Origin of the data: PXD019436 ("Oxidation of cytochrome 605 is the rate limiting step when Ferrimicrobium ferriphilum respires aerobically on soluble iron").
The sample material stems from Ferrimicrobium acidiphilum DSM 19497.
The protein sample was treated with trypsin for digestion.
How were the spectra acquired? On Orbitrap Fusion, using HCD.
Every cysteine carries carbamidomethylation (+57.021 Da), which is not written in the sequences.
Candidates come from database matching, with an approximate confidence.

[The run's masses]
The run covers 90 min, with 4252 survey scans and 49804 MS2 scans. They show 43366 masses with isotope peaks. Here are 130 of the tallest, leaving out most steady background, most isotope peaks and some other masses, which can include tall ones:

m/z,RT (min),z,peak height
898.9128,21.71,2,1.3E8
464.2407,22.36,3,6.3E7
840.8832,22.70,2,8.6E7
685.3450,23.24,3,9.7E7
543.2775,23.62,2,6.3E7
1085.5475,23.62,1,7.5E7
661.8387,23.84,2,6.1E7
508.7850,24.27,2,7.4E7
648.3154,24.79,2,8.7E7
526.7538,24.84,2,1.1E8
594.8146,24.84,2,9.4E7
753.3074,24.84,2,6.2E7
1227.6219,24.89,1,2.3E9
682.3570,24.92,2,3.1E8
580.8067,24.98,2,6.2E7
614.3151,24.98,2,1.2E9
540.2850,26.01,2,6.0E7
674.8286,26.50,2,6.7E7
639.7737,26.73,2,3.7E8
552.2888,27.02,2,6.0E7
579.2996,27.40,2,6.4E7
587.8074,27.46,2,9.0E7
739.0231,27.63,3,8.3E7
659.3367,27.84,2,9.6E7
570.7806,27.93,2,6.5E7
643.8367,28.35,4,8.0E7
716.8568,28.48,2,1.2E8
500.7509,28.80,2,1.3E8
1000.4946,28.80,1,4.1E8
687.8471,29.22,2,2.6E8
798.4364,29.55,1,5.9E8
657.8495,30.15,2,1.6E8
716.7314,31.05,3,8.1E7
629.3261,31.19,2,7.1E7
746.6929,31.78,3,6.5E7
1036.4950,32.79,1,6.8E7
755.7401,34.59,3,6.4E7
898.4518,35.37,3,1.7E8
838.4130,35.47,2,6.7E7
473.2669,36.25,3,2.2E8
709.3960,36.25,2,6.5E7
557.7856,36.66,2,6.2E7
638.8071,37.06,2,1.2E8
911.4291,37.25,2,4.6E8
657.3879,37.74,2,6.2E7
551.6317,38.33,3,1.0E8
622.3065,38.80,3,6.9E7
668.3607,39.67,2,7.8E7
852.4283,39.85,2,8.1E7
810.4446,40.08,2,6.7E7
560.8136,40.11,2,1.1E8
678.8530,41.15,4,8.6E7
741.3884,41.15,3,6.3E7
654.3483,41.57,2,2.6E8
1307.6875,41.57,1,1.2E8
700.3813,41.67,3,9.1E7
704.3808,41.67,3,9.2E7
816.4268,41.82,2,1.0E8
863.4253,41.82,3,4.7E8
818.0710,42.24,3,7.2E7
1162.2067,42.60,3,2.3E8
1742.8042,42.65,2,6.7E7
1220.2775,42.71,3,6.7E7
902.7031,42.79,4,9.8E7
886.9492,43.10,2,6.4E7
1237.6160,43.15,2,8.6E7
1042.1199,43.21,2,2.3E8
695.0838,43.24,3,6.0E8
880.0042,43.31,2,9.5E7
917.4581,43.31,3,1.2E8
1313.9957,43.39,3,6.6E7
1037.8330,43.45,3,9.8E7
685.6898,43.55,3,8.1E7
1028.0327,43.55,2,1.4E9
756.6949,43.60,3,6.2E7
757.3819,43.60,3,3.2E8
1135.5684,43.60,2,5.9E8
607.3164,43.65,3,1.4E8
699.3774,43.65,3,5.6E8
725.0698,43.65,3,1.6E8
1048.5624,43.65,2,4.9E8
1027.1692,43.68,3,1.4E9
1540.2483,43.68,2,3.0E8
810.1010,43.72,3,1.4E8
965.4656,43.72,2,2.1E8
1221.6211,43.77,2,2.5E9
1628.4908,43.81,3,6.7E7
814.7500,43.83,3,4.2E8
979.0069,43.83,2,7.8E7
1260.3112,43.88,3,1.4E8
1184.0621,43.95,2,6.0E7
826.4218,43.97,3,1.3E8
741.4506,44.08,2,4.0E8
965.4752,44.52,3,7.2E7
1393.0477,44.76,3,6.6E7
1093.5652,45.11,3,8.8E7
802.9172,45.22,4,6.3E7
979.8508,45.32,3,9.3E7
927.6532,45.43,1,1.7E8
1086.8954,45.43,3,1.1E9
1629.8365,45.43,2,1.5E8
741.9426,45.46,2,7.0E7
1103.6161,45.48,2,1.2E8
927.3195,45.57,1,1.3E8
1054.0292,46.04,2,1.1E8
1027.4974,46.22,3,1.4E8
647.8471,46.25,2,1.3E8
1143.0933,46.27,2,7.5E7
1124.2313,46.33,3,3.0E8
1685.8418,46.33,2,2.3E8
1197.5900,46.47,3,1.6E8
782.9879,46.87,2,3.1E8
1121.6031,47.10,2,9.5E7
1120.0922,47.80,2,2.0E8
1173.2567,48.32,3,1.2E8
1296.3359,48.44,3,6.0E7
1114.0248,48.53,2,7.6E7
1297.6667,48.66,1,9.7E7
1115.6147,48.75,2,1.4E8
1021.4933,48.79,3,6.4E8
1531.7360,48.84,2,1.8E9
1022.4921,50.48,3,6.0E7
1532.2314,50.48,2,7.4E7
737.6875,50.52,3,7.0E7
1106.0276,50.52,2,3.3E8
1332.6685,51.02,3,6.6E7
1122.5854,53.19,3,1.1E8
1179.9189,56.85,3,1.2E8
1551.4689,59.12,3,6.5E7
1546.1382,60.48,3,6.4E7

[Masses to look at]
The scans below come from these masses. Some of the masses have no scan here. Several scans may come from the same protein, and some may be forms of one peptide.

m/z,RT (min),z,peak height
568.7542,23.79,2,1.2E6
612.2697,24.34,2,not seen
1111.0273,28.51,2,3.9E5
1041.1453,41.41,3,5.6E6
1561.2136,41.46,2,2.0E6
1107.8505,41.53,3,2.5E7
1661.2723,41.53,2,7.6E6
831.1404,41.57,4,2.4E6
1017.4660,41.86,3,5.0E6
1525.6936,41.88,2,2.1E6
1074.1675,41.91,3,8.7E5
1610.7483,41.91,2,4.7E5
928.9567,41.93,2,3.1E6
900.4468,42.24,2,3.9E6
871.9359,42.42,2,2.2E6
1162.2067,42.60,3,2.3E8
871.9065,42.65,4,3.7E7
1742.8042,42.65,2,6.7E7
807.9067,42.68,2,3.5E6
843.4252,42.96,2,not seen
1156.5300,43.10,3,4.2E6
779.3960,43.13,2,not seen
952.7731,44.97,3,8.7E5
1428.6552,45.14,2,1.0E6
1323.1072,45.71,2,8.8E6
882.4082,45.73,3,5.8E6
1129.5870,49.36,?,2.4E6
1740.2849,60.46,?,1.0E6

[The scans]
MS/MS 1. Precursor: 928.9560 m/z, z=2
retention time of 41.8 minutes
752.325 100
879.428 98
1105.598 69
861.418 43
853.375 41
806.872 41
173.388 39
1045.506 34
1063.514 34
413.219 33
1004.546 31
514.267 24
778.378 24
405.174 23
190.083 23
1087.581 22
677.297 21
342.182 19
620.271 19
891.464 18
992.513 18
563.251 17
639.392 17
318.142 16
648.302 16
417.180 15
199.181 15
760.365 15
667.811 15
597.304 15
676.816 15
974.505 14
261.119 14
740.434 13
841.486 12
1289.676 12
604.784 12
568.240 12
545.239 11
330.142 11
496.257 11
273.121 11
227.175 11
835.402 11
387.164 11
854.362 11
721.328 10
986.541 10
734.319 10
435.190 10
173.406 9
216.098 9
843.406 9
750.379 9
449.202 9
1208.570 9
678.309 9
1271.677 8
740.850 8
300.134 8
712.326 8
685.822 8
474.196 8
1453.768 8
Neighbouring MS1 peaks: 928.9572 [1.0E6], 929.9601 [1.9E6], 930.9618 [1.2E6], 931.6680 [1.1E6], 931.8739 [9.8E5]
Assigned peaks: y3 +GGG (190.083); y4 +A (261.119); y5 +G (318.142); y6 +S (405.174); y7 +Y (568.240); y9 +PS (752.325); y10 +T (853.375); b2 +LL (227.175); b6 (639.392); b7 +T (740.434); b8 +T (841.486); b9 +Y (1004.546); b10 +T (1105.598); b12 +PS (1289.676); y6-H2O (387.164); y9-H2O (734.319); b9-H2O (986.541); b10-H2O (1087.581); b12-H2O (1271.677); a2 (199.181); internal SGA (216.098); internal SGAG (273.121); internal PPF (342.182); internal PPFA (413.219); internal PSYS (435.190); internal YTPS (449.202); internal PPFAT (514.267); internal PSYSGA (563.251)
Sequence: LLPPFATTYTPSYSGAGGG
ID confidence: 99%
From: cytochrome-c oxidase (ctaC2, A0A0D8FR91)

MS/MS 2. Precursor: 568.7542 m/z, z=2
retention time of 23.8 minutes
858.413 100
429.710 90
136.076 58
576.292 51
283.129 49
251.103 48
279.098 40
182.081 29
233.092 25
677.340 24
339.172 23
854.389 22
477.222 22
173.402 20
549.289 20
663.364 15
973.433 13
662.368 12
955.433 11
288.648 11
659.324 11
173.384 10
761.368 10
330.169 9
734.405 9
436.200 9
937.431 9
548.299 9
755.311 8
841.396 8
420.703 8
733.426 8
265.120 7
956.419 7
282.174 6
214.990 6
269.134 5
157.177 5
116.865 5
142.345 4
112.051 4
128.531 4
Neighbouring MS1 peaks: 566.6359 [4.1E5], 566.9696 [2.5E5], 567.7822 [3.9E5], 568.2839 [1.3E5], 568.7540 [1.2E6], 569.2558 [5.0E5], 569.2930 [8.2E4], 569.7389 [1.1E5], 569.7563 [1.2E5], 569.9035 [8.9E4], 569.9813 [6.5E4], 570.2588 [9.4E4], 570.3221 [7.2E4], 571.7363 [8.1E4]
Assigned peaks: y1 +Y (182.081); y2 +T (283.129); y7 (761.368); y8 +P (858.413); y8++ (429.710); y9 +D (973.433); b2 +YD (279.098); b7 (755.311); b8 +V (854.389); b9 +T (955.433); y2-H2O (265.120); y8-NH3 (841.396); y8-H2O++ (420.703); y9-NH3 (956.419); b9-H2O (937.431); a2 (251.103); internal PNGHA (477.222); internal PNGHAV (576.292); immonium Y (136.076)
Sequence: YDPNGHAVTY
ID confidence: 99%
From: cytochrome-c oxidase (ctaC2, A0A0D8FR91)

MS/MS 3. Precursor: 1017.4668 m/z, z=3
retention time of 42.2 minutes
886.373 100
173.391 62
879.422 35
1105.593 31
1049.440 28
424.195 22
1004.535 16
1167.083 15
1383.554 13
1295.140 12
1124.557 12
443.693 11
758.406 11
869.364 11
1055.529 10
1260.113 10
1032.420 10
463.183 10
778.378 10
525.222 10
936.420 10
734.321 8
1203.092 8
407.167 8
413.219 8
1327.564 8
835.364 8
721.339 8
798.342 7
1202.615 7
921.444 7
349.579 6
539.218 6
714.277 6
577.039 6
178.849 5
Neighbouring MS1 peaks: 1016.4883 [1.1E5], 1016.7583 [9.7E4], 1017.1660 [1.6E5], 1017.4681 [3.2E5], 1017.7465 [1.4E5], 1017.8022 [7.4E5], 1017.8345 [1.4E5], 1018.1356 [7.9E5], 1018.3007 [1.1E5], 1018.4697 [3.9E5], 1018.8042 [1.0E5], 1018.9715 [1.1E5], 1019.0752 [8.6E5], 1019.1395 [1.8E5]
Compared with scan 1, this peptide measures about 1193.48 Da heavier. Recurring here: scan 1's b9 and b10. Shifted by that mass: that scan's y3 to 1383.554 (y13 here).
Assigned peaks: y4 (424.195); y5 +D (539.218); y8 +PSY (886.373); y8++ (443.693); y9 +Y (1049.440); y9++ (525.222); y13 (1383.554); b9 (1004.535); b10 +T (1105.593); y4-NH3 (407.167); y9-NH3 (1032.420); internal PPFA (413.219); internal PSYD (463.183)
Sequence: LLPPFATTYTPSYSGAGGGYYPSYDPNGH
ID confidence: 90%
From: cytochrome-c oxidase (ctaC2, A0A0D8FR91)

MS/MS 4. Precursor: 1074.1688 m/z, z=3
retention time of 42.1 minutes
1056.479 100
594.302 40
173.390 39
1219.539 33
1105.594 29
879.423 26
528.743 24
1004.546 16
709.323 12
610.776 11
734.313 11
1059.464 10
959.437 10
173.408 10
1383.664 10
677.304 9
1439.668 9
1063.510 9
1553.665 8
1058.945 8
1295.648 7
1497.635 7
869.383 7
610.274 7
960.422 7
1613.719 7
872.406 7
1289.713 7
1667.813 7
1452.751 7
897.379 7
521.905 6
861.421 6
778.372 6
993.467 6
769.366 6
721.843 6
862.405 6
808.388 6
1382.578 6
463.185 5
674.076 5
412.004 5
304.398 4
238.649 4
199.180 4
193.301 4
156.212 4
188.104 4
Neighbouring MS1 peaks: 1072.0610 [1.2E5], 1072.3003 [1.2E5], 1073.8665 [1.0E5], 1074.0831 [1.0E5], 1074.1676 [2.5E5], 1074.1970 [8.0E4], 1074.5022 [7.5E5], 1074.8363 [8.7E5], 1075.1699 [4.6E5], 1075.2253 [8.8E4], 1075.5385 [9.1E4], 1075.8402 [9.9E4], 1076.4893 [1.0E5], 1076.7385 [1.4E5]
Against scan 3, this peptide measures about 170.11 Da heavier. Shared peaks include that scan's b9 and b10. Shifted by that mass, divided by the ion's charge: scan 3's y4 to 594.302 (y6 here), y5 to 709.323 (y7 here), y8 to 1056.479 (y10 here), y8++ to 528.743 (y10++ here), y9 to 1219.539 (y11 here).
Assigned peaks: y6 (594.302); y7 +D (709.323); y8 +Y (872.406); y9 +S (959.437); y10 +P (1056.479); y10++ (528.743); y11 +Y (1219.539); y11++ (610.274); y12 +Y (1382.578); y15 +GGG (1553.665); b9 (1004.546); b10 +T (1105.594); b13 +PSY (1452.751); b16 +SGA (1667.813); a2 (199.180); internal PSYD (463.185)
Sequence: LLPPFATTYTPSYSGAGGGYYPSYDPNGHAV
ID confidence: 90%
From: cytochrome-c oxidase (ctaC2, A0A0D8FR91)

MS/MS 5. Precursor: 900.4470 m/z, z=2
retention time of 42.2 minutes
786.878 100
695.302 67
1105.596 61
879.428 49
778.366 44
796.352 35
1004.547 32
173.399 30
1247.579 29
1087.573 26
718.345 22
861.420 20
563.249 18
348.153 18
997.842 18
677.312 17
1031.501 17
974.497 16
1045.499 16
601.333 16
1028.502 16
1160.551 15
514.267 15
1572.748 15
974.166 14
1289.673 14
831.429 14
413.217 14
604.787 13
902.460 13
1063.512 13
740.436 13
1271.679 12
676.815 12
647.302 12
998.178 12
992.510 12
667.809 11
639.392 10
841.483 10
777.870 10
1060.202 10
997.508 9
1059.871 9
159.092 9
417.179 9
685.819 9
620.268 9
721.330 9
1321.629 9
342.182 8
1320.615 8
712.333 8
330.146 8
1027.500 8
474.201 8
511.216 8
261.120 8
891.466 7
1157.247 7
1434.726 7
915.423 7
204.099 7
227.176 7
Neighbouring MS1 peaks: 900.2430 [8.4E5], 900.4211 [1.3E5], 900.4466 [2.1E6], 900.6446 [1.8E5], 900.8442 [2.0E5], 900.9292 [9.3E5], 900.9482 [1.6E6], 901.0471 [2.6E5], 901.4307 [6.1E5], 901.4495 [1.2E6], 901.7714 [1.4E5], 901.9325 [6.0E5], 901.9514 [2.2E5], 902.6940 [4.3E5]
Against scan 1, this peptide measures about 57.02 Da lighter. The peaks in common include scan 1's b2, b6, b7, b8, b9, b10 and b12. Shifted by that mass: scan 1's y4 to 204.099 (y3 here), y5 to 261.120 (y4 here), y6 to 348.153 (y5 here), y7 to 511.216 (y6 here), y9 to 695.302 (y8 here).
Assigned peaks: y3 +AGG (204.099); y4 +G (261.120); y5 +S (348.153); y6 +Y (511.216); y8 +PS (695.302); y9 +T (796.352); b2 +LL (227.176); b6 (639.392); b7 +T (740.436); b8 +T (841.483); b9 +Y (1004.547); b10 +T (1105.596); b12 +PS (1289.673); y5-H2O (330.146); b12-H2O (1271.679); b13-H2O (1434.726); internal PPF (342.182); internal PPFA (413.217); internal PPFAT (514.267); internal PSYSGA (563.249)
Sequence: LLPPFATTYTPSYSGAGG
ID confidence: 99%
From: cytochrome-c oxidase (ctaC2, A0A0D8FR91)

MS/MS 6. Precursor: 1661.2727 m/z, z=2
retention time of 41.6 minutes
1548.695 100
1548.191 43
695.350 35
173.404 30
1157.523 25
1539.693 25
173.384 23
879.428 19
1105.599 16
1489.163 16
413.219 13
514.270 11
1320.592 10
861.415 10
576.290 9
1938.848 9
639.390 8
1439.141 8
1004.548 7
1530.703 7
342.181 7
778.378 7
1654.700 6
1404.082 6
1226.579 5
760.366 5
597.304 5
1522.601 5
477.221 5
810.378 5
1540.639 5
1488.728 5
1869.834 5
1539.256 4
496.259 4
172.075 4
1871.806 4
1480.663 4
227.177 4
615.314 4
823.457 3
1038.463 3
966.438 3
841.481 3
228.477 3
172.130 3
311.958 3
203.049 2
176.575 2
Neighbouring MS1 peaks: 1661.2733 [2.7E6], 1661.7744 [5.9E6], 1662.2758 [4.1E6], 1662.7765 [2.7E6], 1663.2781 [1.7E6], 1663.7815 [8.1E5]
Relative to scan 4, the neutral mass is about 101.05 Da heavier. Recurring here: that scan's b9 and b10. Shifted by that mass: scan 4's y6 to 695.350 (y7 here), y7 to 810.378 (y8 here), y10 to 1157.523 (y11 here), y11 to 1320.592 (y12 here).
Assigned peaks: y7 (695.350); y8 +D (810.378); y11 +PSY (1157.523); y12 +Y (1320.592); y30++ (1548.191); b2 +LL (227.177); b6 (639.390); b8 +TT (841.481); b9 +Y (1004.548); b10 +T (1105.599); y30-NH3++ (1539.693); internal PPF (342.181); internal PPFA (413.219); internal PNGHA (477.221); internal PPFAT (514.270); internal PNGHAV (576.290); internal PPFATT (615.314); y30++ isotope (1548.695)
Sequence: LLPPFATTYTPSYSGAGGGYYPSYDPNGHAVT
ID confidence: 90%
From: cytochrome-c oxidase (ctaC2, A0A0D8FR91)

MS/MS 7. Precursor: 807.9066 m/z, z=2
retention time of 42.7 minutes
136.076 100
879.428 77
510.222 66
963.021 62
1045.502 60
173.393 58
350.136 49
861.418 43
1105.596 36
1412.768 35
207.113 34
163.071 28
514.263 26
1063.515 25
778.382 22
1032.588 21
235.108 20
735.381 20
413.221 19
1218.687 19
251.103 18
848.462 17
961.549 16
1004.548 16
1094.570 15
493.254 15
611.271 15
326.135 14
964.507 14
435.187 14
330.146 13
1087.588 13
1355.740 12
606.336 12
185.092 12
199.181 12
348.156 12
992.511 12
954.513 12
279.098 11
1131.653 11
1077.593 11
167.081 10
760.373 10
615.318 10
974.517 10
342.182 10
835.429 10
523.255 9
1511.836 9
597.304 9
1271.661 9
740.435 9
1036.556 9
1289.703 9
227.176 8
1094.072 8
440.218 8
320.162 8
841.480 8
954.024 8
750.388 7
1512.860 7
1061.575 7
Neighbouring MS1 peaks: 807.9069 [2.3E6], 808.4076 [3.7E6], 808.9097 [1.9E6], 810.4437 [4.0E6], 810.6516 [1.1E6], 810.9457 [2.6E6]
Against scan 5, the neutral mass is about 185.08 Da lighter. Recurring here: scan 5's b2, b7, b8, b9 and b10. Moved by the same mass: scan 5's y5 to 163.071 (y2 here), y6 to 326.135 (y3 here), y8 to 510.222 (y5 here), y9 to 611.271 (y6 here).
Assigned peaks: y2 +SG (163.071); y3 +Y (326.135); y5 +PS (510.222); y6 +T (611.271); b2 +LL (227.176); b7 (740.435); b8 +T (841.480); b9 +Y (1004.548); b10 +T (1105.596); b10-H2O (1087.588); b12-H2O (1271.661); a2 (199.181); internal FAT (320.162); internal PSY-H2O (330.146); internal PPF (342.182); internal PSY (348.156); internal PPFA (413.221); internal PSYS (435.187); internal PPFATT (615.318); immonium Y (136.076)
Sequence: LLPPFATTYTPSYSG
ID confidence: 99%
From: cytochrome-c oxidase (ctaC2, A0A0D8FR91)

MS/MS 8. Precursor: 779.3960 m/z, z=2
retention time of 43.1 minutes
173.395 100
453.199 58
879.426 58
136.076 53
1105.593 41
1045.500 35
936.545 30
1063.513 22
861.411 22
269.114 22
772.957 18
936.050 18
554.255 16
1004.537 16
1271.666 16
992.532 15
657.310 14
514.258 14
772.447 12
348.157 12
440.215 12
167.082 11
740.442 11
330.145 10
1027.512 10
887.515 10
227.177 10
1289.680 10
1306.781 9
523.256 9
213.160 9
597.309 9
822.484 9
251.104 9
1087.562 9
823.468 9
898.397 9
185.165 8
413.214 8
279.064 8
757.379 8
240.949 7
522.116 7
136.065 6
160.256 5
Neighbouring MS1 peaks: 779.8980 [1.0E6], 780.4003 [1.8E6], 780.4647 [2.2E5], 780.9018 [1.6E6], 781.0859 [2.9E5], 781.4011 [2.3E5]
Relative to scan 7, this peptide measures about 57.02 Da lighter. Recurring here: that scan's b2, b7, b9 and b10. Shifted by that mass: scan 7's y3 to 269.114 (y2 here), y5 to 453.199 (y4 here), y6 to 554.255 (y5 here).
Assigned peaks: y2 +YS (269.114); y4 +PS (453.199); y5 +T (554.255); b2 +LL (227.177); b7 (740.442); b9 +TY (1004.537); b10 +T (1105.593); b12 +PS (1289.680); y2-H2O (251.104); b8-H2O (823.468); b12-H2O (1271.666); internal PSY-H2O (330.145); internal PSY (348.157); immonium Y (136.076)
Sequence: LLPPFATTYTPSYS
ID confidence: 85%
From: cytochrome-c oxidase (ctaC2, A0A0D8FR91)

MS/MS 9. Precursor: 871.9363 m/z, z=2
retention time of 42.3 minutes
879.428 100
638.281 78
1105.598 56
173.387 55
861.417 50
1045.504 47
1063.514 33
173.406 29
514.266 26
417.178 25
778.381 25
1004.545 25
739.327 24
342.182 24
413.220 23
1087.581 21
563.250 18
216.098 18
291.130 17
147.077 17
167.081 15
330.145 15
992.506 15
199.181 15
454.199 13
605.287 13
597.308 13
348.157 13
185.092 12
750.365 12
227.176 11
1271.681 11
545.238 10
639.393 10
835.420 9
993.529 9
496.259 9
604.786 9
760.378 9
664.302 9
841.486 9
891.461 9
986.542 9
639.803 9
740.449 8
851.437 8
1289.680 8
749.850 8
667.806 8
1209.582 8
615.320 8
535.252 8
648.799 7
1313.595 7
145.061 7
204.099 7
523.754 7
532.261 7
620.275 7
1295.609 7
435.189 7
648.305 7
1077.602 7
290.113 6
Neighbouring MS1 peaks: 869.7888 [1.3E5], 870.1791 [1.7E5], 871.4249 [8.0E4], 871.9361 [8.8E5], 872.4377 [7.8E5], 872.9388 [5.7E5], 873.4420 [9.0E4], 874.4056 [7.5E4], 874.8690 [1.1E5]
Against scan 5, the neutral mass is about 57.02 Da lighter. Shared peaks include scan 5's b2, b6, b8, b9, b10 and b12. Shifted by that mass: scan 5's y3 to 147.077 (y2 here), y4 to 204.099 (y3 here), y5 to 291.130 (y4 here), y6 to 454.199 (y5 here), y8 to 638.281 (y7 here).
Assigned peaks: y2 +AG (147.077); y3 +G (204.099); y4 +S (291.130); y5 +Y (454.199); y7 +PS (638.281); y8 +T (739.327); b2 +LL (227.176); b6 (639.393); b8 +TT (841.486); b9 +Y (1004.545); b10 +T (1105.598); b12 +PS (1289.680); y7-H2O (620.275); b9-H2O (986.542); b10-H2O (1087.581); b12-H2O (1271.681); a2 (199.181); a10 (1077.602); internal SGA (216.098); internal PSY-H2O (330.145); internal PPF (342.182); internal PSY (348.157); internal PPFA (413.220); internal PSYS (435.189); internal PPFAT (514.266); internal PSYSGA (563.250); internal PPFATT (615.320)
Sequence: LLPPFATTYTPSYSGAG
ID confidence: 99%
From: cytochrome-c oxidase (ctaC2, A0A0D8FR91)

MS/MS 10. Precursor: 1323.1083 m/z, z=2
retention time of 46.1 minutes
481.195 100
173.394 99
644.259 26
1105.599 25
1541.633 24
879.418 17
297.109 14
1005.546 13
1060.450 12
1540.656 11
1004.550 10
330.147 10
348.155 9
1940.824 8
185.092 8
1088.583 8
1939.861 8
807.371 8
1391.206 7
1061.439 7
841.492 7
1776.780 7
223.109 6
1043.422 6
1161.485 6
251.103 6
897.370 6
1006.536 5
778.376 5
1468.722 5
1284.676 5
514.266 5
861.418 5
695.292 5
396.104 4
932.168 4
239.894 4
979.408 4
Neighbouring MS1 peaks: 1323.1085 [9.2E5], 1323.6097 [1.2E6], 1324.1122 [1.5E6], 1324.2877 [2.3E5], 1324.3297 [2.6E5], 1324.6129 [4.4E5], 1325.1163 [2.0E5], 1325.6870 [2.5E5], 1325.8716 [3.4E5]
Against scan 3, this peptide measures about 405.18 Da lighter. The peaks in common include scan 3's b9 and b10. Shifted by that mass: scan 3's y8 to 481.195 (y4 here), y9 to 644.259 (y5 here).
Assigned peaks: y2 +YD (297.109); y4 +PS (481.195); y5 +Y (644.259); b8 (841.492); b9 +Y (1004.550); b10 +T (1105.599); internal PSY-H2O (330.147); internal PSY (348.155); internal PPFAT (514.266)
Sequence: LLPPFATTYTPSYSGAGGGYYPSYD
ID confidence: 90%
From: cytochrome-c oxidase (ctaC2, A0A0D8FR91)

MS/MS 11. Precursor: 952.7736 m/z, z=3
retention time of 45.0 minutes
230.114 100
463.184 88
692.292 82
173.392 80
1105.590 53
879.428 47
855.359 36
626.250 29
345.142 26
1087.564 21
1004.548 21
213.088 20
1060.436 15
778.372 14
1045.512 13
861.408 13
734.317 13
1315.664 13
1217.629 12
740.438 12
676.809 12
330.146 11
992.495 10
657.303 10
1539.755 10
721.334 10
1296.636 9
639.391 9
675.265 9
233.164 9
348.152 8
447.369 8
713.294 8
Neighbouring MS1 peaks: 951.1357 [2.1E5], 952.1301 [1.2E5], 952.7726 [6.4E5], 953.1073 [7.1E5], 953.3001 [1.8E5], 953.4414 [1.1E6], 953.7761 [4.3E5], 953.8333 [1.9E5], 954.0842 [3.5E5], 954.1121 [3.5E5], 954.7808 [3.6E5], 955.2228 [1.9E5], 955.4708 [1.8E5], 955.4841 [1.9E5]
Compared with scan 3, the neutral mass is about 194.08 Da lighter. Recurring here: that scan's b9 and b10. Shifted by that mass: scan 3's y4 to 230.114 (y2 here), y5 to 345.142 (y3 here), y8 to 692.292 (y6 here), y9 to 855.359 (y7 here).
Assigned peaks: y2 +PN (230.114); y3 +D (345.142); y6 +PSY (692.292); y7 +Y (855.359); b6 (639.391); b7 +T (740.438); b9 +TY (1004.548); b10 +T (1105.590); y2-NH3 (213.088); y6-NH3 (675.265); internal PSYD (463.184)
Sequence: LLPPFATTYTPSYSGAGGGYYPSYDPN
ID confidence: 90%
From: cytochrome-c oxidase (ctaC2, A0A0D8FR91)

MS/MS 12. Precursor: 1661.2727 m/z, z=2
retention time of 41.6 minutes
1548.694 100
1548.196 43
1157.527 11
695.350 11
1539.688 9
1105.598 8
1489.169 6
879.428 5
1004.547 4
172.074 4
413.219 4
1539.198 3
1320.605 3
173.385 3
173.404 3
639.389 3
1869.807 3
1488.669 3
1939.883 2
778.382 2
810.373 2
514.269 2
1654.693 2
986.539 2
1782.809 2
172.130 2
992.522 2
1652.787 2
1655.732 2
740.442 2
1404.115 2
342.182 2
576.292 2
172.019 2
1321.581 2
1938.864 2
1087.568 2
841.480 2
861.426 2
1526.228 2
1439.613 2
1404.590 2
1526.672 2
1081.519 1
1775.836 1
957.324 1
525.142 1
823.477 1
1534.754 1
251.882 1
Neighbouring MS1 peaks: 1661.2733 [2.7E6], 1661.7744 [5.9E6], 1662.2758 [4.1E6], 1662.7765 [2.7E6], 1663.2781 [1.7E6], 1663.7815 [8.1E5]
The same precursor as scan 6 and at about the same time. Shared peaks include that scan's b8, b9, b10, y7, y8, y11, y12 and y30++.
Assigned peaks: y7 (695.350); y8 +D (810.373); y11 +PSY (1157.527); y12 +Y (1320.605); y19 (1869.807); y30++ (1548.196); b6 (639.389); b7 +T (740.442); b8 +T (841.480); b9 +Y (1004.547); b10 +T (1105.598); y30-H2O++ (1539.198); y30-NH3++ (1539.688); b8-H2O (823.477); b9-H2O (986.539); prec-NH3++ (1652.787); internal NG (172.074); internal PPF (342.182); internal PPFA (413.219); internal PPFAT (514.269); internal PNGHAV (576.292); y30++ isotope (1548.694)
Sequence: LLPPFATTYTPSYSGAGGGYYPSYDPNGHAVT
ID confidence: 90%
From: cytochrome-c oxidase (ctaC2, A0A0D8FR91)

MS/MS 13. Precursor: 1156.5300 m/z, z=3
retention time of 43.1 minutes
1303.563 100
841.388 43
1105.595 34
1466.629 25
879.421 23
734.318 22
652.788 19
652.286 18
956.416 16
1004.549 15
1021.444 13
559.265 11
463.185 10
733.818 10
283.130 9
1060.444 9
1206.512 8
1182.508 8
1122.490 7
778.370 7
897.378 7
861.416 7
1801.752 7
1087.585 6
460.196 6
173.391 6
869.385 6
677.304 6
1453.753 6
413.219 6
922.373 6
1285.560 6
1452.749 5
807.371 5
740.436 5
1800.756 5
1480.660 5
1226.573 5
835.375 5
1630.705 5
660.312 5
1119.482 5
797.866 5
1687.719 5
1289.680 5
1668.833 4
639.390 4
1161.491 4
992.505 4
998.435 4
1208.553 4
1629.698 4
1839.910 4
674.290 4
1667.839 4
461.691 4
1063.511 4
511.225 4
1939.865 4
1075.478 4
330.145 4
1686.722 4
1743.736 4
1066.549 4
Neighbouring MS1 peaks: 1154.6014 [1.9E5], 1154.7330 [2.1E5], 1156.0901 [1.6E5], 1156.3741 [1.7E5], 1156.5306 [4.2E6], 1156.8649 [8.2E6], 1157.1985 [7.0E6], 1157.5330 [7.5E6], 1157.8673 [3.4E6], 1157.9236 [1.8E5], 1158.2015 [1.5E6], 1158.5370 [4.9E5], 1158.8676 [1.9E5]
Against scan 6, the neutral mass is about 146.04 Da heavier. Recurring here: that scan's b6, b9 and b10. Moved by the same mass: that scan's y7 to 841.388 (y8 here), y8 to 956.416 (y9 here), y11 to 1303.563 (y12 here), y12 to 1466.629 (y13 here).
Assigned peaks: y2 +TY (283.130); y8 (841.388); y9 +D (956.416); y10 +Y (1119.482); y11 +S (1206.512); y12 +P (1303.563); y12++ (652.286); y13 +Y (1466.629); y13++ (733.818); y14 +Y (1629.698); y15 +G (1686.722); y16 +G (1743.736); y17 +G (1800.756); b6 (639.390); b7 +T (740.436); b9 +TY (1004.549); b10 +T (1105.595); b12 +PS (1289.680); b13 +Y (1452.749); b16 +SGA (1667.839); y12-H2O (1285.560); b10-H2O (1087.585); internal PPFA (413.219); internal PN(-nh3)GHA (460.196); internal PSYD (463.185); internal YYPS (511.225); internal PN(-nh3)GHAV (559.265); y12++ isotope (652.788); b13 isotope (1453.753); y14 isotope (1630.705); b16 isotope (1668.833); y15 isotope (1687.719); y17 isotope (1801.752)
Sequence: LLPPFATTYTPSYSGAGGGYYPSYDPN(-nh3)GHAVTY
ID confidence: 65%
From: cytochrome-c oxidase (ctaC2, A0A0D8FR91), if the peptide is right

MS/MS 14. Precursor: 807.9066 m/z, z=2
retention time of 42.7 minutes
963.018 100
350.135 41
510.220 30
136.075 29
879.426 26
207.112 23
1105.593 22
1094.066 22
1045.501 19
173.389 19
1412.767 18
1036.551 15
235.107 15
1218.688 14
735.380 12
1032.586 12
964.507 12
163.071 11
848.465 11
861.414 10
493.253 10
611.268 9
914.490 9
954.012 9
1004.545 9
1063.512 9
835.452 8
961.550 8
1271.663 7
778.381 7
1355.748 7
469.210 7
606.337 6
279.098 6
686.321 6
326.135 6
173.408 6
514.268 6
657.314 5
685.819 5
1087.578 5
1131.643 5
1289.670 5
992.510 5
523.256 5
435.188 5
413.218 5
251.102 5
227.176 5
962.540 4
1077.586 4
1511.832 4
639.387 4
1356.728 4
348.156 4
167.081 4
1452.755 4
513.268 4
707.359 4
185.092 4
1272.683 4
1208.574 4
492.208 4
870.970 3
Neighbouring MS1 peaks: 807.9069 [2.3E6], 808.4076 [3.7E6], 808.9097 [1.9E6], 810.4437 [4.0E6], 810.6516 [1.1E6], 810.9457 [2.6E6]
The same precursor as scan 7 and at about the same time. The peaks in common include that scan's b2, b9, b10, y2, y3, y5 and y6.
Assigned peaks: y2 +SG (163.071); y3 +Y (326.135); y5 +PS (510.220); y6 +T (611.268); b2 +LL (227.176); b6 (639.387); b9 +TTY (1004.545); b10 +T (1105.593); b12 +PS (1289.670); y5-H2O (492.208); b10-H2O (1087.578); b12-H2O (1271.663); internal PSY (348.156); internal PPFA (413.218); internal PSYS (435.188); internal PPFAT (514.268); immonium Y (136.075)
Sequence: LLPPFATTYTPSYSG
ID confidence: 90%
From: cytochrome-c oxidase (ctaC2, A0A0D8FR91)

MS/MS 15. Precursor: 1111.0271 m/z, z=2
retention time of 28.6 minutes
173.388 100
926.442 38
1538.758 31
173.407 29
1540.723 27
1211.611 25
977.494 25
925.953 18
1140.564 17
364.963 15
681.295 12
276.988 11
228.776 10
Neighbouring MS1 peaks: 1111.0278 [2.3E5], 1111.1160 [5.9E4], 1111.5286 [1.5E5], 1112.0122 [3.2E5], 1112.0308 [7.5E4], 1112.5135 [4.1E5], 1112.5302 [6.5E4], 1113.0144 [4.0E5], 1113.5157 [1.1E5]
Assigned peaks: y9 (977.494); y10 +Y (1140.564); y11 +A (1211.611); y14 +NNV (1538.758)
Sequence: ADANPDVNNVAYTTTSNQLGR
ID confidence: 60%
From: cytochrome-c oxidase (ctaC2, A0A0D8FR91), if the peptide is right

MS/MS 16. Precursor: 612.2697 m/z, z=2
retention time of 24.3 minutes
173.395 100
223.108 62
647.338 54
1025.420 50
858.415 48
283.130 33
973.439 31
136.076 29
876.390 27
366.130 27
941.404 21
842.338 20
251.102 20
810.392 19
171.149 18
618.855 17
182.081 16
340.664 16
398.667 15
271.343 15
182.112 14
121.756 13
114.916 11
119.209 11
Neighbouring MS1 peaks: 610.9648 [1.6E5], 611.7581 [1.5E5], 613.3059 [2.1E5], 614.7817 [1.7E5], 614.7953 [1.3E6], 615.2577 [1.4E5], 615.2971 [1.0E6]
Relative to scan 2, this peptide measures about 87.03 Da heavier. Shared peaks include that scan's y1, y2, y8 and y9. Moved by the same mass: scan 2's b2 to 366.130 (b3 here), b7 to 842.338 (b8 here), b8 to 941.404 (b9 here).
Assigned peaks: y1 +Y (182.081); y2 +T (283.130); y8 (858.415); y9 +D (973.439); b2 +SY (251.102); b3 +D (366.130); b8 (842.338); b9 +V (941.404); b10-NH3 (1025.420); a2 (223.108); immonium Y (136.076)
Sequence: SYDPNGHAVTY
ID confidence: 99%
From: cytochrome-c oxidase (ctaC2, A0A0D8FR91)

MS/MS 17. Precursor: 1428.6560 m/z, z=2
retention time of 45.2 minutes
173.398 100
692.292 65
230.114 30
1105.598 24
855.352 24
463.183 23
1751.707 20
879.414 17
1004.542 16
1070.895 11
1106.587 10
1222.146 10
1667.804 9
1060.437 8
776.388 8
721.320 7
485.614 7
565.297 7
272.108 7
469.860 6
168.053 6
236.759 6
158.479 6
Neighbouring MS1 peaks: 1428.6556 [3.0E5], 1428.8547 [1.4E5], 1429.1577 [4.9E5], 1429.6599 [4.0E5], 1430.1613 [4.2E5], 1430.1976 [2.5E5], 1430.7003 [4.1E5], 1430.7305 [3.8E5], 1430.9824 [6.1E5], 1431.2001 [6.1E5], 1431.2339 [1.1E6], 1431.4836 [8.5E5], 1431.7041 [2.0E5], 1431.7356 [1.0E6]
The same neutral mass as scan 11, at another charge and at about the same time. Recurring here: scan 11's b9, b10, y2, y6 and y7.
Assigned peaks: y2 +PN (230.114); y6 (692.292); y7 +Y (855.352); y17 (1751.707); b9 (1004.542); b10 +T (1105.598); b16 (1667.804); internal PSYD (463.183)
Sequence: LLPPFATTYTPSYSGAGGGYYPSYDPN
ID confidence: 60%
From: cytochrome-c oxidase (ctaC2, A0A0D8FR91), if the peptide is right

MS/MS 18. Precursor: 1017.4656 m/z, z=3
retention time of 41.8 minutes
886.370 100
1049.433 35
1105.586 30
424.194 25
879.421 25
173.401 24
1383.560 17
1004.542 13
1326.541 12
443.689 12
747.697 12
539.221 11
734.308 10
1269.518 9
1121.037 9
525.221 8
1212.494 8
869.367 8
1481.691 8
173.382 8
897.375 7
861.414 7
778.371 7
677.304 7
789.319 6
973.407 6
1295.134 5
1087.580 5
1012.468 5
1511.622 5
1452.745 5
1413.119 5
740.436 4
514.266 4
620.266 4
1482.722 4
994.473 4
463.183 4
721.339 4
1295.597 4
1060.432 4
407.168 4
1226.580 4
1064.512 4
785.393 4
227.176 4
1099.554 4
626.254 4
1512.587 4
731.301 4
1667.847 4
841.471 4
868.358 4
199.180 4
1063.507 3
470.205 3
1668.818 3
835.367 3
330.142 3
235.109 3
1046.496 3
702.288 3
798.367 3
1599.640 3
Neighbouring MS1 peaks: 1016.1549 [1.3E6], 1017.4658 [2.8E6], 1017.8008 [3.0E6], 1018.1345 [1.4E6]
Same precursor as scan 3 and at about the same time. Recurring here: scan 3's b10, y4, y5, y8, y8++, y9, y9++ and y13.
Assigned peaks: y4 (424.194); y5 +D (539.221); y6 +Y (702.288); y7 +S (789.319); y8 +P (886.370); y8++ (443.689); y9 +Y (1049.433); y9++ (525.221); y10 +Y (1212.494); y11 +G (1269.518); y12 +G (1326.541); y13 +G (1383.560); y15 +GA (1511.622); y19++ (973.407); b2 +LL (227.176); b7 (740.436); b9 +TY (1004.542); b10 +T (1105.586); b13 +PSY (1452.745); b16 +SGA (1667.847); y4-NH3 (407.168); y8-H2O (868.358); y11-H2O++ (626.254); b10-H2O (1087.580); a2 (199.180); internal PSYD (463.183); internal PPFAT (514.266)
Sequence: LLPPFATTYTPSYSGAGGGYYPSYDPNGH
ID confidence: 99%
From: cytochrome-c oxidase (ctaC2, A0A0D8FR91)

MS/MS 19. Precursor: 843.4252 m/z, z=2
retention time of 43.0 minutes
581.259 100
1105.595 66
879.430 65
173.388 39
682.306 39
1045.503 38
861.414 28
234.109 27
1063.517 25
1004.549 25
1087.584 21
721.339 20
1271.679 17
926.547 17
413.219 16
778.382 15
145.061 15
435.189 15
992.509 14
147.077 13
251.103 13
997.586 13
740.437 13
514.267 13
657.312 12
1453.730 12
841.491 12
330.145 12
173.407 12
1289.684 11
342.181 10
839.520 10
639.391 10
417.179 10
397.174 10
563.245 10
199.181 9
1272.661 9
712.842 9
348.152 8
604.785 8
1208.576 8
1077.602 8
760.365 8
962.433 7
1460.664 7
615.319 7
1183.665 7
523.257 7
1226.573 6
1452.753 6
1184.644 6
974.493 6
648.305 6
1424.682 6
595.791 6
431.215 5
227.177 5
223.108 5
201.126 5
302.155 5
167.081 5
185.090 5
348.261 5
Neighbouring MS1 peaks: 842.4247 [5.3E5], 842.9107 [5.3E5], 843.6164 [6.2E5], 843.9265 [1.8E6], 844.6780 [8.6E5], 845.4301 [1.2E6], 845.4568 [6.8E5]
Compared with scan 9, this peptide measures about 57.02 Da lighter. Recurring here: that scan's b2, b6, b8, b9, b10 and b12. Shifted by that mass: scan 9's y3 to 147.077 (y2 here), y4 to 234.109 (y3 here), y5 to 397.174 (y4 here), y7 to 581.259 (y6 here), y8 to 682.306 (y7 here).
Assigned peaks: y2 +GA (147.077); y3 +S (234.109); y4 +Y (397.174); y6 +PS (581.259); y7 +T (682.306); b2 +LL (227.177); b6 (639.391); b7 +T (740.437); b8 +T (841.491); b9 +Y (1004.549); b10 +T (1105.595); b12 +PS (1289.684); b13 +Y (1452.753); y6-H2O (563.245); b10-H2O (1087.584); b11-H2O (1184.644); b12-H2O (1271.679); a2 (199.181); a10 (1077.602); internal SG (145.061); internal SY-CO (223.108); internal SY (251.103); internal PPF (342.181); internal PPFA (413.219); internal PSYS (435.189); internal PPFAT (514.267); internal PPFATT (615.319)
Sequence: LLPPFATTYTPSYSGA
ID confidence: 99%
From: cytochrome-c oxidase (ctaC2, A0A0D8FR91)

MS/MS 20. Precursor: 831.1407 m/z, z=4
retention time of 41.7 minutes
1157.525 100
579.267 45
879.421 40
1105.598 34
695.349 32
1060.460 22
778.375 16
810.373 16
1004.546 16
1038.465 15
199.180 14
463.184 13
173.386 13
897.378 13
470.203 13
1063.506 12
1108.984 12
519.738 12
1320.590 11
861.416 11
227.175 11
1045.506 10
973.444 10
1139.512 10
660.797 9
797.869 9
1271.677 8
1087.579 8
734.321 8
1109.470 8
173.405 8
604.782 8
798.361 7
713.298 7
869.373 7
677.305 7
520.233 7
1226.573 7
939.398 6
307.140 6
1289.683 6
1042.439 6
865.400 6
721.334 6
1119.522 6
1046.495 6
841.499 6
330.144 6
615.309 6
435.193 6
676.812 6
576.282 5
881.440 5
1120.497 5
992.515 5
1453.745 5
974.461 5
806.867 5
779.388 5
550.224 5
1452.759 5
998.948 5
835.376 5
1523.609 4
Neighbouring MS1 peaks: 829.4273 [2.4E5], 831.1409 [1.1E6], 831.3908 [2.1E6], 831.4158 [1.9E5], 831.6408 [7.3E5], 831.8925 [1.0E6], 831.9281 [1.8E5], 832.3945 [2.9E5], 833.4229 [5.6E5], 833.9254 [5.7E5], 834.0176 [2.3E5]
Same neutral mass as scan 6, in a different charge state and at about the same time. Recurring here: scan 6's b2, b9, b10, y7, y8, y11 and y12.
Assigned peaks: y7 (695.349); y8 +D (810.373); y9 +Y (973.444); y10 +S (1060.460); y11 +P (1157.525); y11++ (579.267); y12 +Y (1320.590); y12++ (660.797); y22++ (1108.984); b2 +LL (227.175); b9 (1004.546); b10 +T (1105.598); b12 +PS (1289.683); b13 +Y (1452.759); y11-H2O (1139.512); b10-H2O (1087.579); b12-H2O (1271.677); a2 (199.180); internal PSYD (463.184)
Sequence: LLPPFATTYTPSYSGAGGGYYPSYDPNGHAVT
ID confidence: 90%
From: cytochrome-c oxidase (ctaC2, A0A0D8FR91)

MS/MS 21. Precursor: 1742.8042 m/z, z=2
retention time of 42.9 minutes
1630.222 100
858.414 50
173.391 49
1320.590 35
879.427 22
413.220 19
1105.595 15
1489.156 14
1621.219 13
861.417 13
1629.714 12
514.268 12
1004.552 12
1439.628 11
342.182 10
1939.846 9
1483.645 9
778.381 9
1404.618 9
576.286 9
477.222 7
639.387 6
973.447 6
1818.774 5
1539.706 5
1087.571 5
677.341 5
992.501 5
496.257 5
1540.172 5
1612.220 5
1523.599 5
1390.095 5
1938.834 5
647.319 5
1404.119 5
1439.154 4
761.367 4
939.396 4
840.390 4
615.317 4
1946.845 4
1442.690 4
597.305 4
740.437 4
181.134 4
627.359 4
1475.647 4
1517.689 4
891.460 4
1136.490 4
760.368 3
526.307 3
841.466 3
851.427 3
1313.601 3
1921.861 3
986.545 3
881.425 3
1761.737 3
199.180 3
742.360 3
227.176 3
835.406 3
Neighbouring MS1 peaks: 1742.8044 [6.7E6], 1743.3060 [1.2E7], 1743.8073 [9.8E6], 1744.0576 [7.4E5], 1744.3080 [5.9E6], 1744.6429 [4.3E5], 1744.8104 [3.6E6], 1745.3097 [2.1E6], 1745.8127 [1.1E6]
Against scan 20, the neutral mass is about 163.06 Da heavier. The peaks in common include scan 20's b2, b9 and b10. Shifted by that mass: that scan's y7 to 858.414 (y8 here), y8 to 973.447 (y9 here), y9 to 1136.490 (y10 here), y11 to 1320.590 (y12 here), y12 to 1483.645 (y13 here).
Assigned peaks: y6 (647.319); y7 +N (761.367); y8 +P (858.414); y9 +D (973.447); y10 +Y (1136.490); y12 +PS (1320.590); y13 +Y (1483.645); y31++ (1629.714); b2 +LL (227.176); b6 (639.387); b7 +T (740.437); b8 +T (841.466); b9 +Y (1004.552); b10 +T (1105.595); y8-H2O (840.390); y31-NH3++ (1621.219); b9-H2O (986.545); b10-H2O (1087.571); a2 (199.180); internal PPF (342.182); internal PPFA (413.220); internal PNGHA (477.222); internal PPFAT (514.268); internal PNGHAV (576.286); internal PPFATT (615.317)
Sequence: LLPPFATTYTPSYSGAGGGYYPSYDPNGHAVTY
ID confidence: 90%
From: cytochrome-c oxidase (ctaC2, A0A0D8FR91)

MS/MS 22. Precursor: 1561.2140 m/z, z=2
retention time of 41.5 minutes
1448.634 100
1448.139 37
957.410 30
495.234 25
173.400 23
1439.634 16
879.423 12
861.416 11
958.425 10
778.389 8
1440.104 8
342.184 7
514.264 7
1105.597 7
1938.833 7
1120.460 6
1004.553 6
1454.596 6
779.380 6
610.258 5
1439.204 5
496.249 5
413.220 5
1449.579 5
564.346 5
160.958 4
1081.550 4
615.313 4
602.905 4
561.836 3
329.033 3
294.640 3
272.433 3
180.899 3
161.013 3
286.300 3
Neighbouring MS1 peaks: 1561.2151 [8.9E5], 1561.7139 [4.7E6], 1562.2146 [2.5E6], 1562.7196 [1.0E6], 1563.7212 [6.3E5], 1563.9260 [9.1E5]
Compared with scan 3, this peptide measures about 71.03 Da heavier. The peaks in common include scan 3's b9 and b10. Moved by the same mass: that scan's y4 to 495.234 (y5 here), y5 to 610.258 (y6 here), y8 to 957.410 (y9 here), y9 to 1120.460 (y10 here), y13 to 1454.596 (y14 here).
Assigned peaks: y5 (495.234); y6 +D (610.258); y9 +PSY (957.410); y10 +Y (1120.460); y14 (1454.596); y28++ (1448.139); b9 (1004.553); b10 +T (1105.597); y28-NH3++ (1439.634); internal PPF (342.184); internal PPFA (413.220); internal PPFAT (514.264); internal PPFATT (615.313); y28++ isotope (1448.634)
Sequence: LLPPFATTYTPSYSGAGGGYYPSYDPNGHA
ID confidence: 90%
From: cytochrome-c oxidase (ctaC2, A0A0D8FR91)

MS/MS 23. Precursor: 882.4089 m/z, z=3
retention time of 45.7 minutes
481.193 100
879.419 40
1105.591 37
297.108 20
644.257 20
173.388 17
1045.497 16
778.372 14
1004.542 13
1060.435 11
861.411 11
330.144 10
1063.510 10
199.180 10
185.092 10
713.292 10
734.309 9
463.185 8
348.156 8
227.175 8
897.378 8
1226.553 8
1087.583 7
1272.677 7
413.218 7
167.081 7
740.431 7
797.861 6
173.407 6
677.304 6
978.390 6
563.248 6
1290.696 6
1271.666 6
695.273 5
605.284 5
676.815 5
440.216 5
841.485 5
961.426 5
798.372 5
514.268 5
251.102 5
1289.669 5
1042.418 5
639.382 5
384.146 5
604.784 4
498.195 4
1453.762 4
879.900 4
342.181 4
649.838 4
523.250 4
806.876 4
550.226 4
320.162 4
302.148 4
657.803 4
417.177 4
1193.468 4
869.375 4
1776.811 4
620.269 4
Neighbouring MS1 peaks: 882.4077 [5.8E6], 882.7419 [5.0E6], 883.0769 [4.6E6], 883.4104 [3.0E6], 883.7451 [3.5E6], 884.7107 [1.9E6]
Same neutral mass as scan 10, in a different charge state and at about the same time. The peaks in common include that scan's b8, b9, b10, y2, y4 and y5.
Assigned peaks: y2 +YD (297.108); y3 +S (384.146); y4 +P (481.193); y5 +Y (644.257); y9 (978.390); y12 +SGA (1193.468); b2 +LL (227.175); b6 (639.382); b7 +T (740.431); b8 +T (841.485); b9 +Y (1004.542); b10 +T (1105.591); b12 +PS (1289.669); y4-H2O (463.185); b10-H2O (1087.583); b12-H2O (1271.666); a2 (199.180); internal PS-H2O (167.081); internal PS (185.092); internal SY (251.102); internal FAT-H2O (302.148); internal FAT (320.162); internal PSY-H2O (330.144); internal PPF (342.181); internal PSY (348.156); internal PPFA (413.218); internal PPFAT (514.268); internal PSYSGA (563.248); b12-H2O isotope (1272.677)
Sequence: LLPPFATTYTPSYSGAGGGYYPSYD
ID confidence: 99%
From: cytochrome-c oxidase (ctaC2, A0A0D8FR91)

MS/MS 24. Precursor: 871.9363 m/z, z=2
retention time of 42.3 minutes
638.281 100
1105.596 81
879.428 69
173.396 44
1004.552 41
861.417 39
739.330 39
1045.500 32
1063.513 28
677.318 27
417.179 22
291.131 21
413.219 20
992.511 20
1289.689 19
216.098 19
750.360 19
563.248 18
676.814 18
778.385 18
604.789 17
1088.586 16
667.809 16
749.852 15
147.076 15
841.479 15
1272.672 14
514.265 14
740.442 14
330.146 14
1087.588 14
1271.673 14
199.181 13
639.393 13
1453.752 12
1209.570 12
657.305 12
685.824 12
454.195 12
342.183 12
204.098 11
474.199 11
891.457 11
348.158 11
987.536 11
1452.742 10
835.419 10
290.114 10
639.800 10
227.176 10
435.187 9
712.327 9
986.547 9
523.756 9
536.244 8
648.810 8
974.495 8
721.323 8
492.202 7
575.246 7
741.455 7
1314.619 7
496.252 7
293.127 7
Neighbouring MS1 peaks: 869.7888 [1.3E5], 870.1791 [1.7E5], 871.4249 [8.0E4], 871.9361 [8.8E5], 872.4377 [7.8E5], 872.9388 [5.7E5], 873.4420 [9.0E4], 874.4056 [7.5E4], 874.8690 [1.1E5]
The same precursor as scan 9 and at about the same time. Shared peaks include that scan's b10, b12, y2, y3, y4, y5, y7 and y8.
Assigned peaks: y2 +AG (147.076); y3 +G (204.098); y4 +S (291.131); y5 +Y (454.195); y7 +PS (638.281); y8 +T (739.330); b2 +LL (227.176); b6 (639.393); b7 +T (740.442); b8 +T (841.479); b9 +Y (1004.552); b10 +T (1105.596); b12 +PS (1289.689); b13 +Y (1452.742); y8-H2O (721.323); b9-H2O (986.547); b10-H2O (1087.588); b12-H2O (1271.673); a2 (199.181); internal SGA (216.098); internal PSY-H2O (330.146); internal PPF (342.183); internal PSY (348.158); internal PPFA (413.219); internal PSYS (435.187); internal PPFAT (514.265); internal PSYSGA (563.248); b10-H2O isotope (1088.586); b12-H2O isotope (1272.672); b13 isotope (1453.752)
Sequence: LLPPFATTYTPSYSGAG
ID confidence: 99%
From: cytochrome-c oxidase (ctaC2, A0A0D8FR91)

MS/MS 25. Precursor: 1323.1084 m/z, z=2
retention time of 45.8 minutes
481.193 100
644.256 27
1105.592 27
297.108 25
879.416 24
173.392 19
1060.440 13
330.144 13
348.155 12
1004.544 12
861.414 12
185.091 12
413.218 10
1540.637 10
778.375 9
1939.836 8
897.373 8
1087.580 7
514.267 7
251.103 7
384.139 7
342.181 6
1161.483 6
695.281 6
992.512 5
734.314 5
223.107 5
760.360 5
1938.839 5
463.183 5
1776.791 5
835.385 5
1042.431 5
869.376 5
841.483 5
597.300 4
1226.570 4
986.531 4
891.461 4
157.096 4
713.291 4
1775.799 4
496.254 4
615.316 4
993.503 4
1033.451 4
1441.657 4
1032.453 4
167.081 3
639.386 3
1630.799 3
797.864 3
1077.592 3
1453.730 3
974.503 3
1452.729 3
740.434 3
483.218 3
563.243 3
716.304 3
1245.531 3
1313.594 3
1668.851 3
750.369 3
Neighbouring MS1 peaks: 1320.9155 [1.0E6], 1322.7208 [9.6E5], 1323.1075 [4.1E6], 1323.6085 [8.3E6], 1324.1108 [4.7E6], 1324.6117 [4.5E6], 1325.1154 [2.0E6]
The same precursor as scan 10 and at about the same time. Shared peaks include scan 10's b8, b9, b10, y2, y4 and y5.
Assigned peaks: y2 +YD (297.108); y3 +S (384.139); y4 +P (481.193); y5 +Y (644.256); b6 (639.386); b7 +T (740.434); b8 +T (841.483); b9 +Y (1004.544); b10 +T (1105.592); b13 +PSY (1452.729); y4-H2O (463.183); b9-H2O (986.531); b10-H2O (1087.580); a10 (1077.592); internal PS-CO (157.096); internal PS-H2O (167.081); internal PS (185.091); internal SY-CO (223.107); internal SY (251.103); internal PSY-H2O (330.144); internal PPF (342.181); internal PSY (348.155); internal PPFA (413.218); internal PPFAT (514.267); internal PSYSGA (563.243); internal PPFATT (615.316); b13 isotope (1453.730)
Sequence: LLPPFATTYTPSYSGAGGGYYPSYD
ID confidence: 90%
From: cytochrome-c oxidase (ctaC2, A0A0D8FR91)

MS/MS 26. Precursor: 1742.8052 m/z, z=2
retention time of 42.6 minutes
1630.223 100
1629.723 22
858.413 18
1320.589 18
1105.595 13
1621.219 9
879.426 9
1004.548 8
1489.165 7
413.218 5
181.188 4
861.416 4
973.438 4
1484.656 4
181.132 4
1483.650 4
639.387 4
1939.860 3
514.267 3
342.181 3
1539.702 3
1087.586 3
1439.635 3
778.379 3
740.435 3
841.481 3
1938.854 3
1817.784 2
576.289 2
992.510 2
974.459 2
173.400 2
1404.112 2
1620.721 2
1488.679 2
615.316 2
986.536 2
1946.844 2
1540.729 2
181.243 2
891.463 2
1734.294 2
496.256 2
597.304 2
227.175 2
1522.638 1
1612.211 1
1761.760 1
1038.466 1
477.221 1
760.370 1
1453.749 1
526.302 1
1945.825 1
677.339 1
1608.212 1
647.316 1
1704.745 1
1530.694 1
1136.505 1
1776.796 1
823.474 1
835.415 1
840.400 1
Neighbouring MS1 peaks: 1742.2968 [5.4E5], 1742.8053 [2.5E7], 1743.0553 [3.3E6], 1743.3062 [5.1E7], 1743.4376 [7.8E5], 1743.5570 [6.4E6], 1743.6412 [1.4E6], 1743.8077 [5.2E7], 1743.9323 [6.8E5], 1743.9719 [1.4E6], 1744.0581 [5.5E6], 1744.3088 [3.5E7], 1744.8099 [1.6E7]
The same precursor as scan 21 and at about the same time. Recurring here: that scan's b10, y6, y8, y9, y10, y12, y13 and y31++.
Assigned peaks: y6 (647.316); y8 +PN (858.413); y9 +D (973.438); y10 +Y (1136.505); y12 +PS (1320.589); y13 +Y (1483.650); y17 (1817.784); y19 +GA (1945.825); y31++ (1629.723); b2 +LL (227.175); b6 (639.387); b7 +T (740.435); b8 +T (841.481); b9 +Y (1004.548); b10 +T (1105.595); y8-H2O (840.400); y31-H2O++ (1620.721); y31-NH3++ (1621.219); b8-H2O (823.474); b9-H2O (986.536); b10-H2O (1087.586); prec-NH3++ (1734.294); internal PPF (342.181); internal PPFA (413.218); internal PNGHA (477.221); internal PPFAT (514.267); internal PNGHAV (576.289); internal PPFATT (615.316); y13 isotope (1484.656); y19 isotope (1946.844)
Sequence: LLPPFATTYTPSYSGAGGGYYPSYDPNGHAVTY
ID confidence: 90%
From: cytochrome-c oxidase (ctaC2, A0A0D8FR91)

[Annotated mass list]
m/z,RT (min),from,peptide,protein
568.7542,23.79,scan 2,YDPNGHAVTY,ctaC2
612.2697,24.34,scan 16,SYDPNGHAVTY,ctaC2
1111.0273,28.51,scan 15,ADANPDVNNVAYTTTSNQLGR (uncertain),"ctaC2, if the peptide is right"
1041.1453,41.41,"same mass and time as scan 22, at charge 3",LLPPFATTYTPSYSGAGGGYYPSYDPNGHA,ctaC2
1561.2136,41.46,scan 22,LLPPFATTYTPSYSGAGGGYYPSYDPNGHA,ctaC2
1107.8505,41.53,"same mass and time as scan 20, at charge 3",LLPPFATTYTPSYSGAGGGYYPSYDPNGHAVT,ctaC2
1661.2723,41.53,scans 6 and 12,LLPPFATTYTPSYSGAGGGYYPSYDPNGHAVT,ctaC2
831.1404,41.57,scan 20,LLPPFATTYTPSYSGAGGGYYPSYDPNGHAVT,ctaC2
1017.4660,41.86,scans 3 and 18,LLPPFATTYTPSYSGAGGGYYPSYDPNGH,ctaC2
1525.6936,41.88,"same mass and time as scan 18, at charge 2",LLPPFATTYTPSYSGAGGGYYPSYDPNGH,ctaC2
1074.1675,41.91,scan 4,LLPPFATTYTPSYSGAGGGYYPSYDPNGHAV,ctaC2
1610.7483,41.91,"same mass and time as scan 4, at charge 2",LLPPFATTYTPSYSGAGGGYYPSYDPNGHAV,ctaC2
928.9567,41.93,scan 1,LLPPFATTYTPSYSGAGGG,ctaC2
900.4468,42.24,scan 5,LLPPFATTYTPSYSGAGG,ctaC2
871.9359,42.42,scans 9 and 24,LLPPFATTYTPSYSGAG,ctaC2
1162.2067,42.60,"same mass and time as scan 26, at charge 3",LLPPFATTYTPSYSGAGGGYYPSYDPNGHAVTY,ctaC2
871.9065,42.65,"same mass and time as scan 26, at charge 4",LLPPFATTYTPSYSGAGGGYYPSYDPNGHAVTY,ctaC2
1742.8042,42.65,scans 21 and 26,LLPPFATTYTPSYSGAGGGYYPSYDPNGHAVTY,ctaC2
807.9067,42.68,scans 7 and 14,LLPPFATTYTPSYSG,ctaC2
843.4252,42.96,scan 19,LLPPFATTYTPSYSGA,ctaC2
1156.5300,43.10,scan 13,LLPPFATTYTPSYSGAGGGYYPSYDPN(-nh3)GHAVTY (uncertain),"ctaC2, if the peptide is right"
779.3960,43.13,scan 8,LLPPFATTYTPSYS,ctaC2
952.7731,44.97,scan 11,LLPPFATTYTPSYSGAGGGYYPSYDPN,ctaC2
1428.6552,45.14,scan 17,LLPPFATTYTPSYSGAGGGYYPSYDPN (uncertain),"ctaC2, if the peptide is right"
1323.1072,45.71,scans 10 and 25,LLPPFATTYTPSYSGAGGGYYPSYD,ctaC2
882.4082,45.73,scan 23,LLPPFATTYTPSYSGAGGGYYPSYD,ctaC2
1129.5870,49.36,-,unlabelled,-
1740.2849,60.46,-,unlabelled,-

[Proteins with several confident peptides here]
- Scans 1, 2, 3, 4, 5, 6, 7, 8, 9, 10, 11, 12, 14, 16, 18, 19, 20, 21, 22, 23, 24, 25 and 26: 15 peptides of cytochrome-c oxidase (ctaC2, A0A0D8FR91). These scans cover residues 273-305 of its 305 residues. Scans 13, 15 and 17 may belong here too.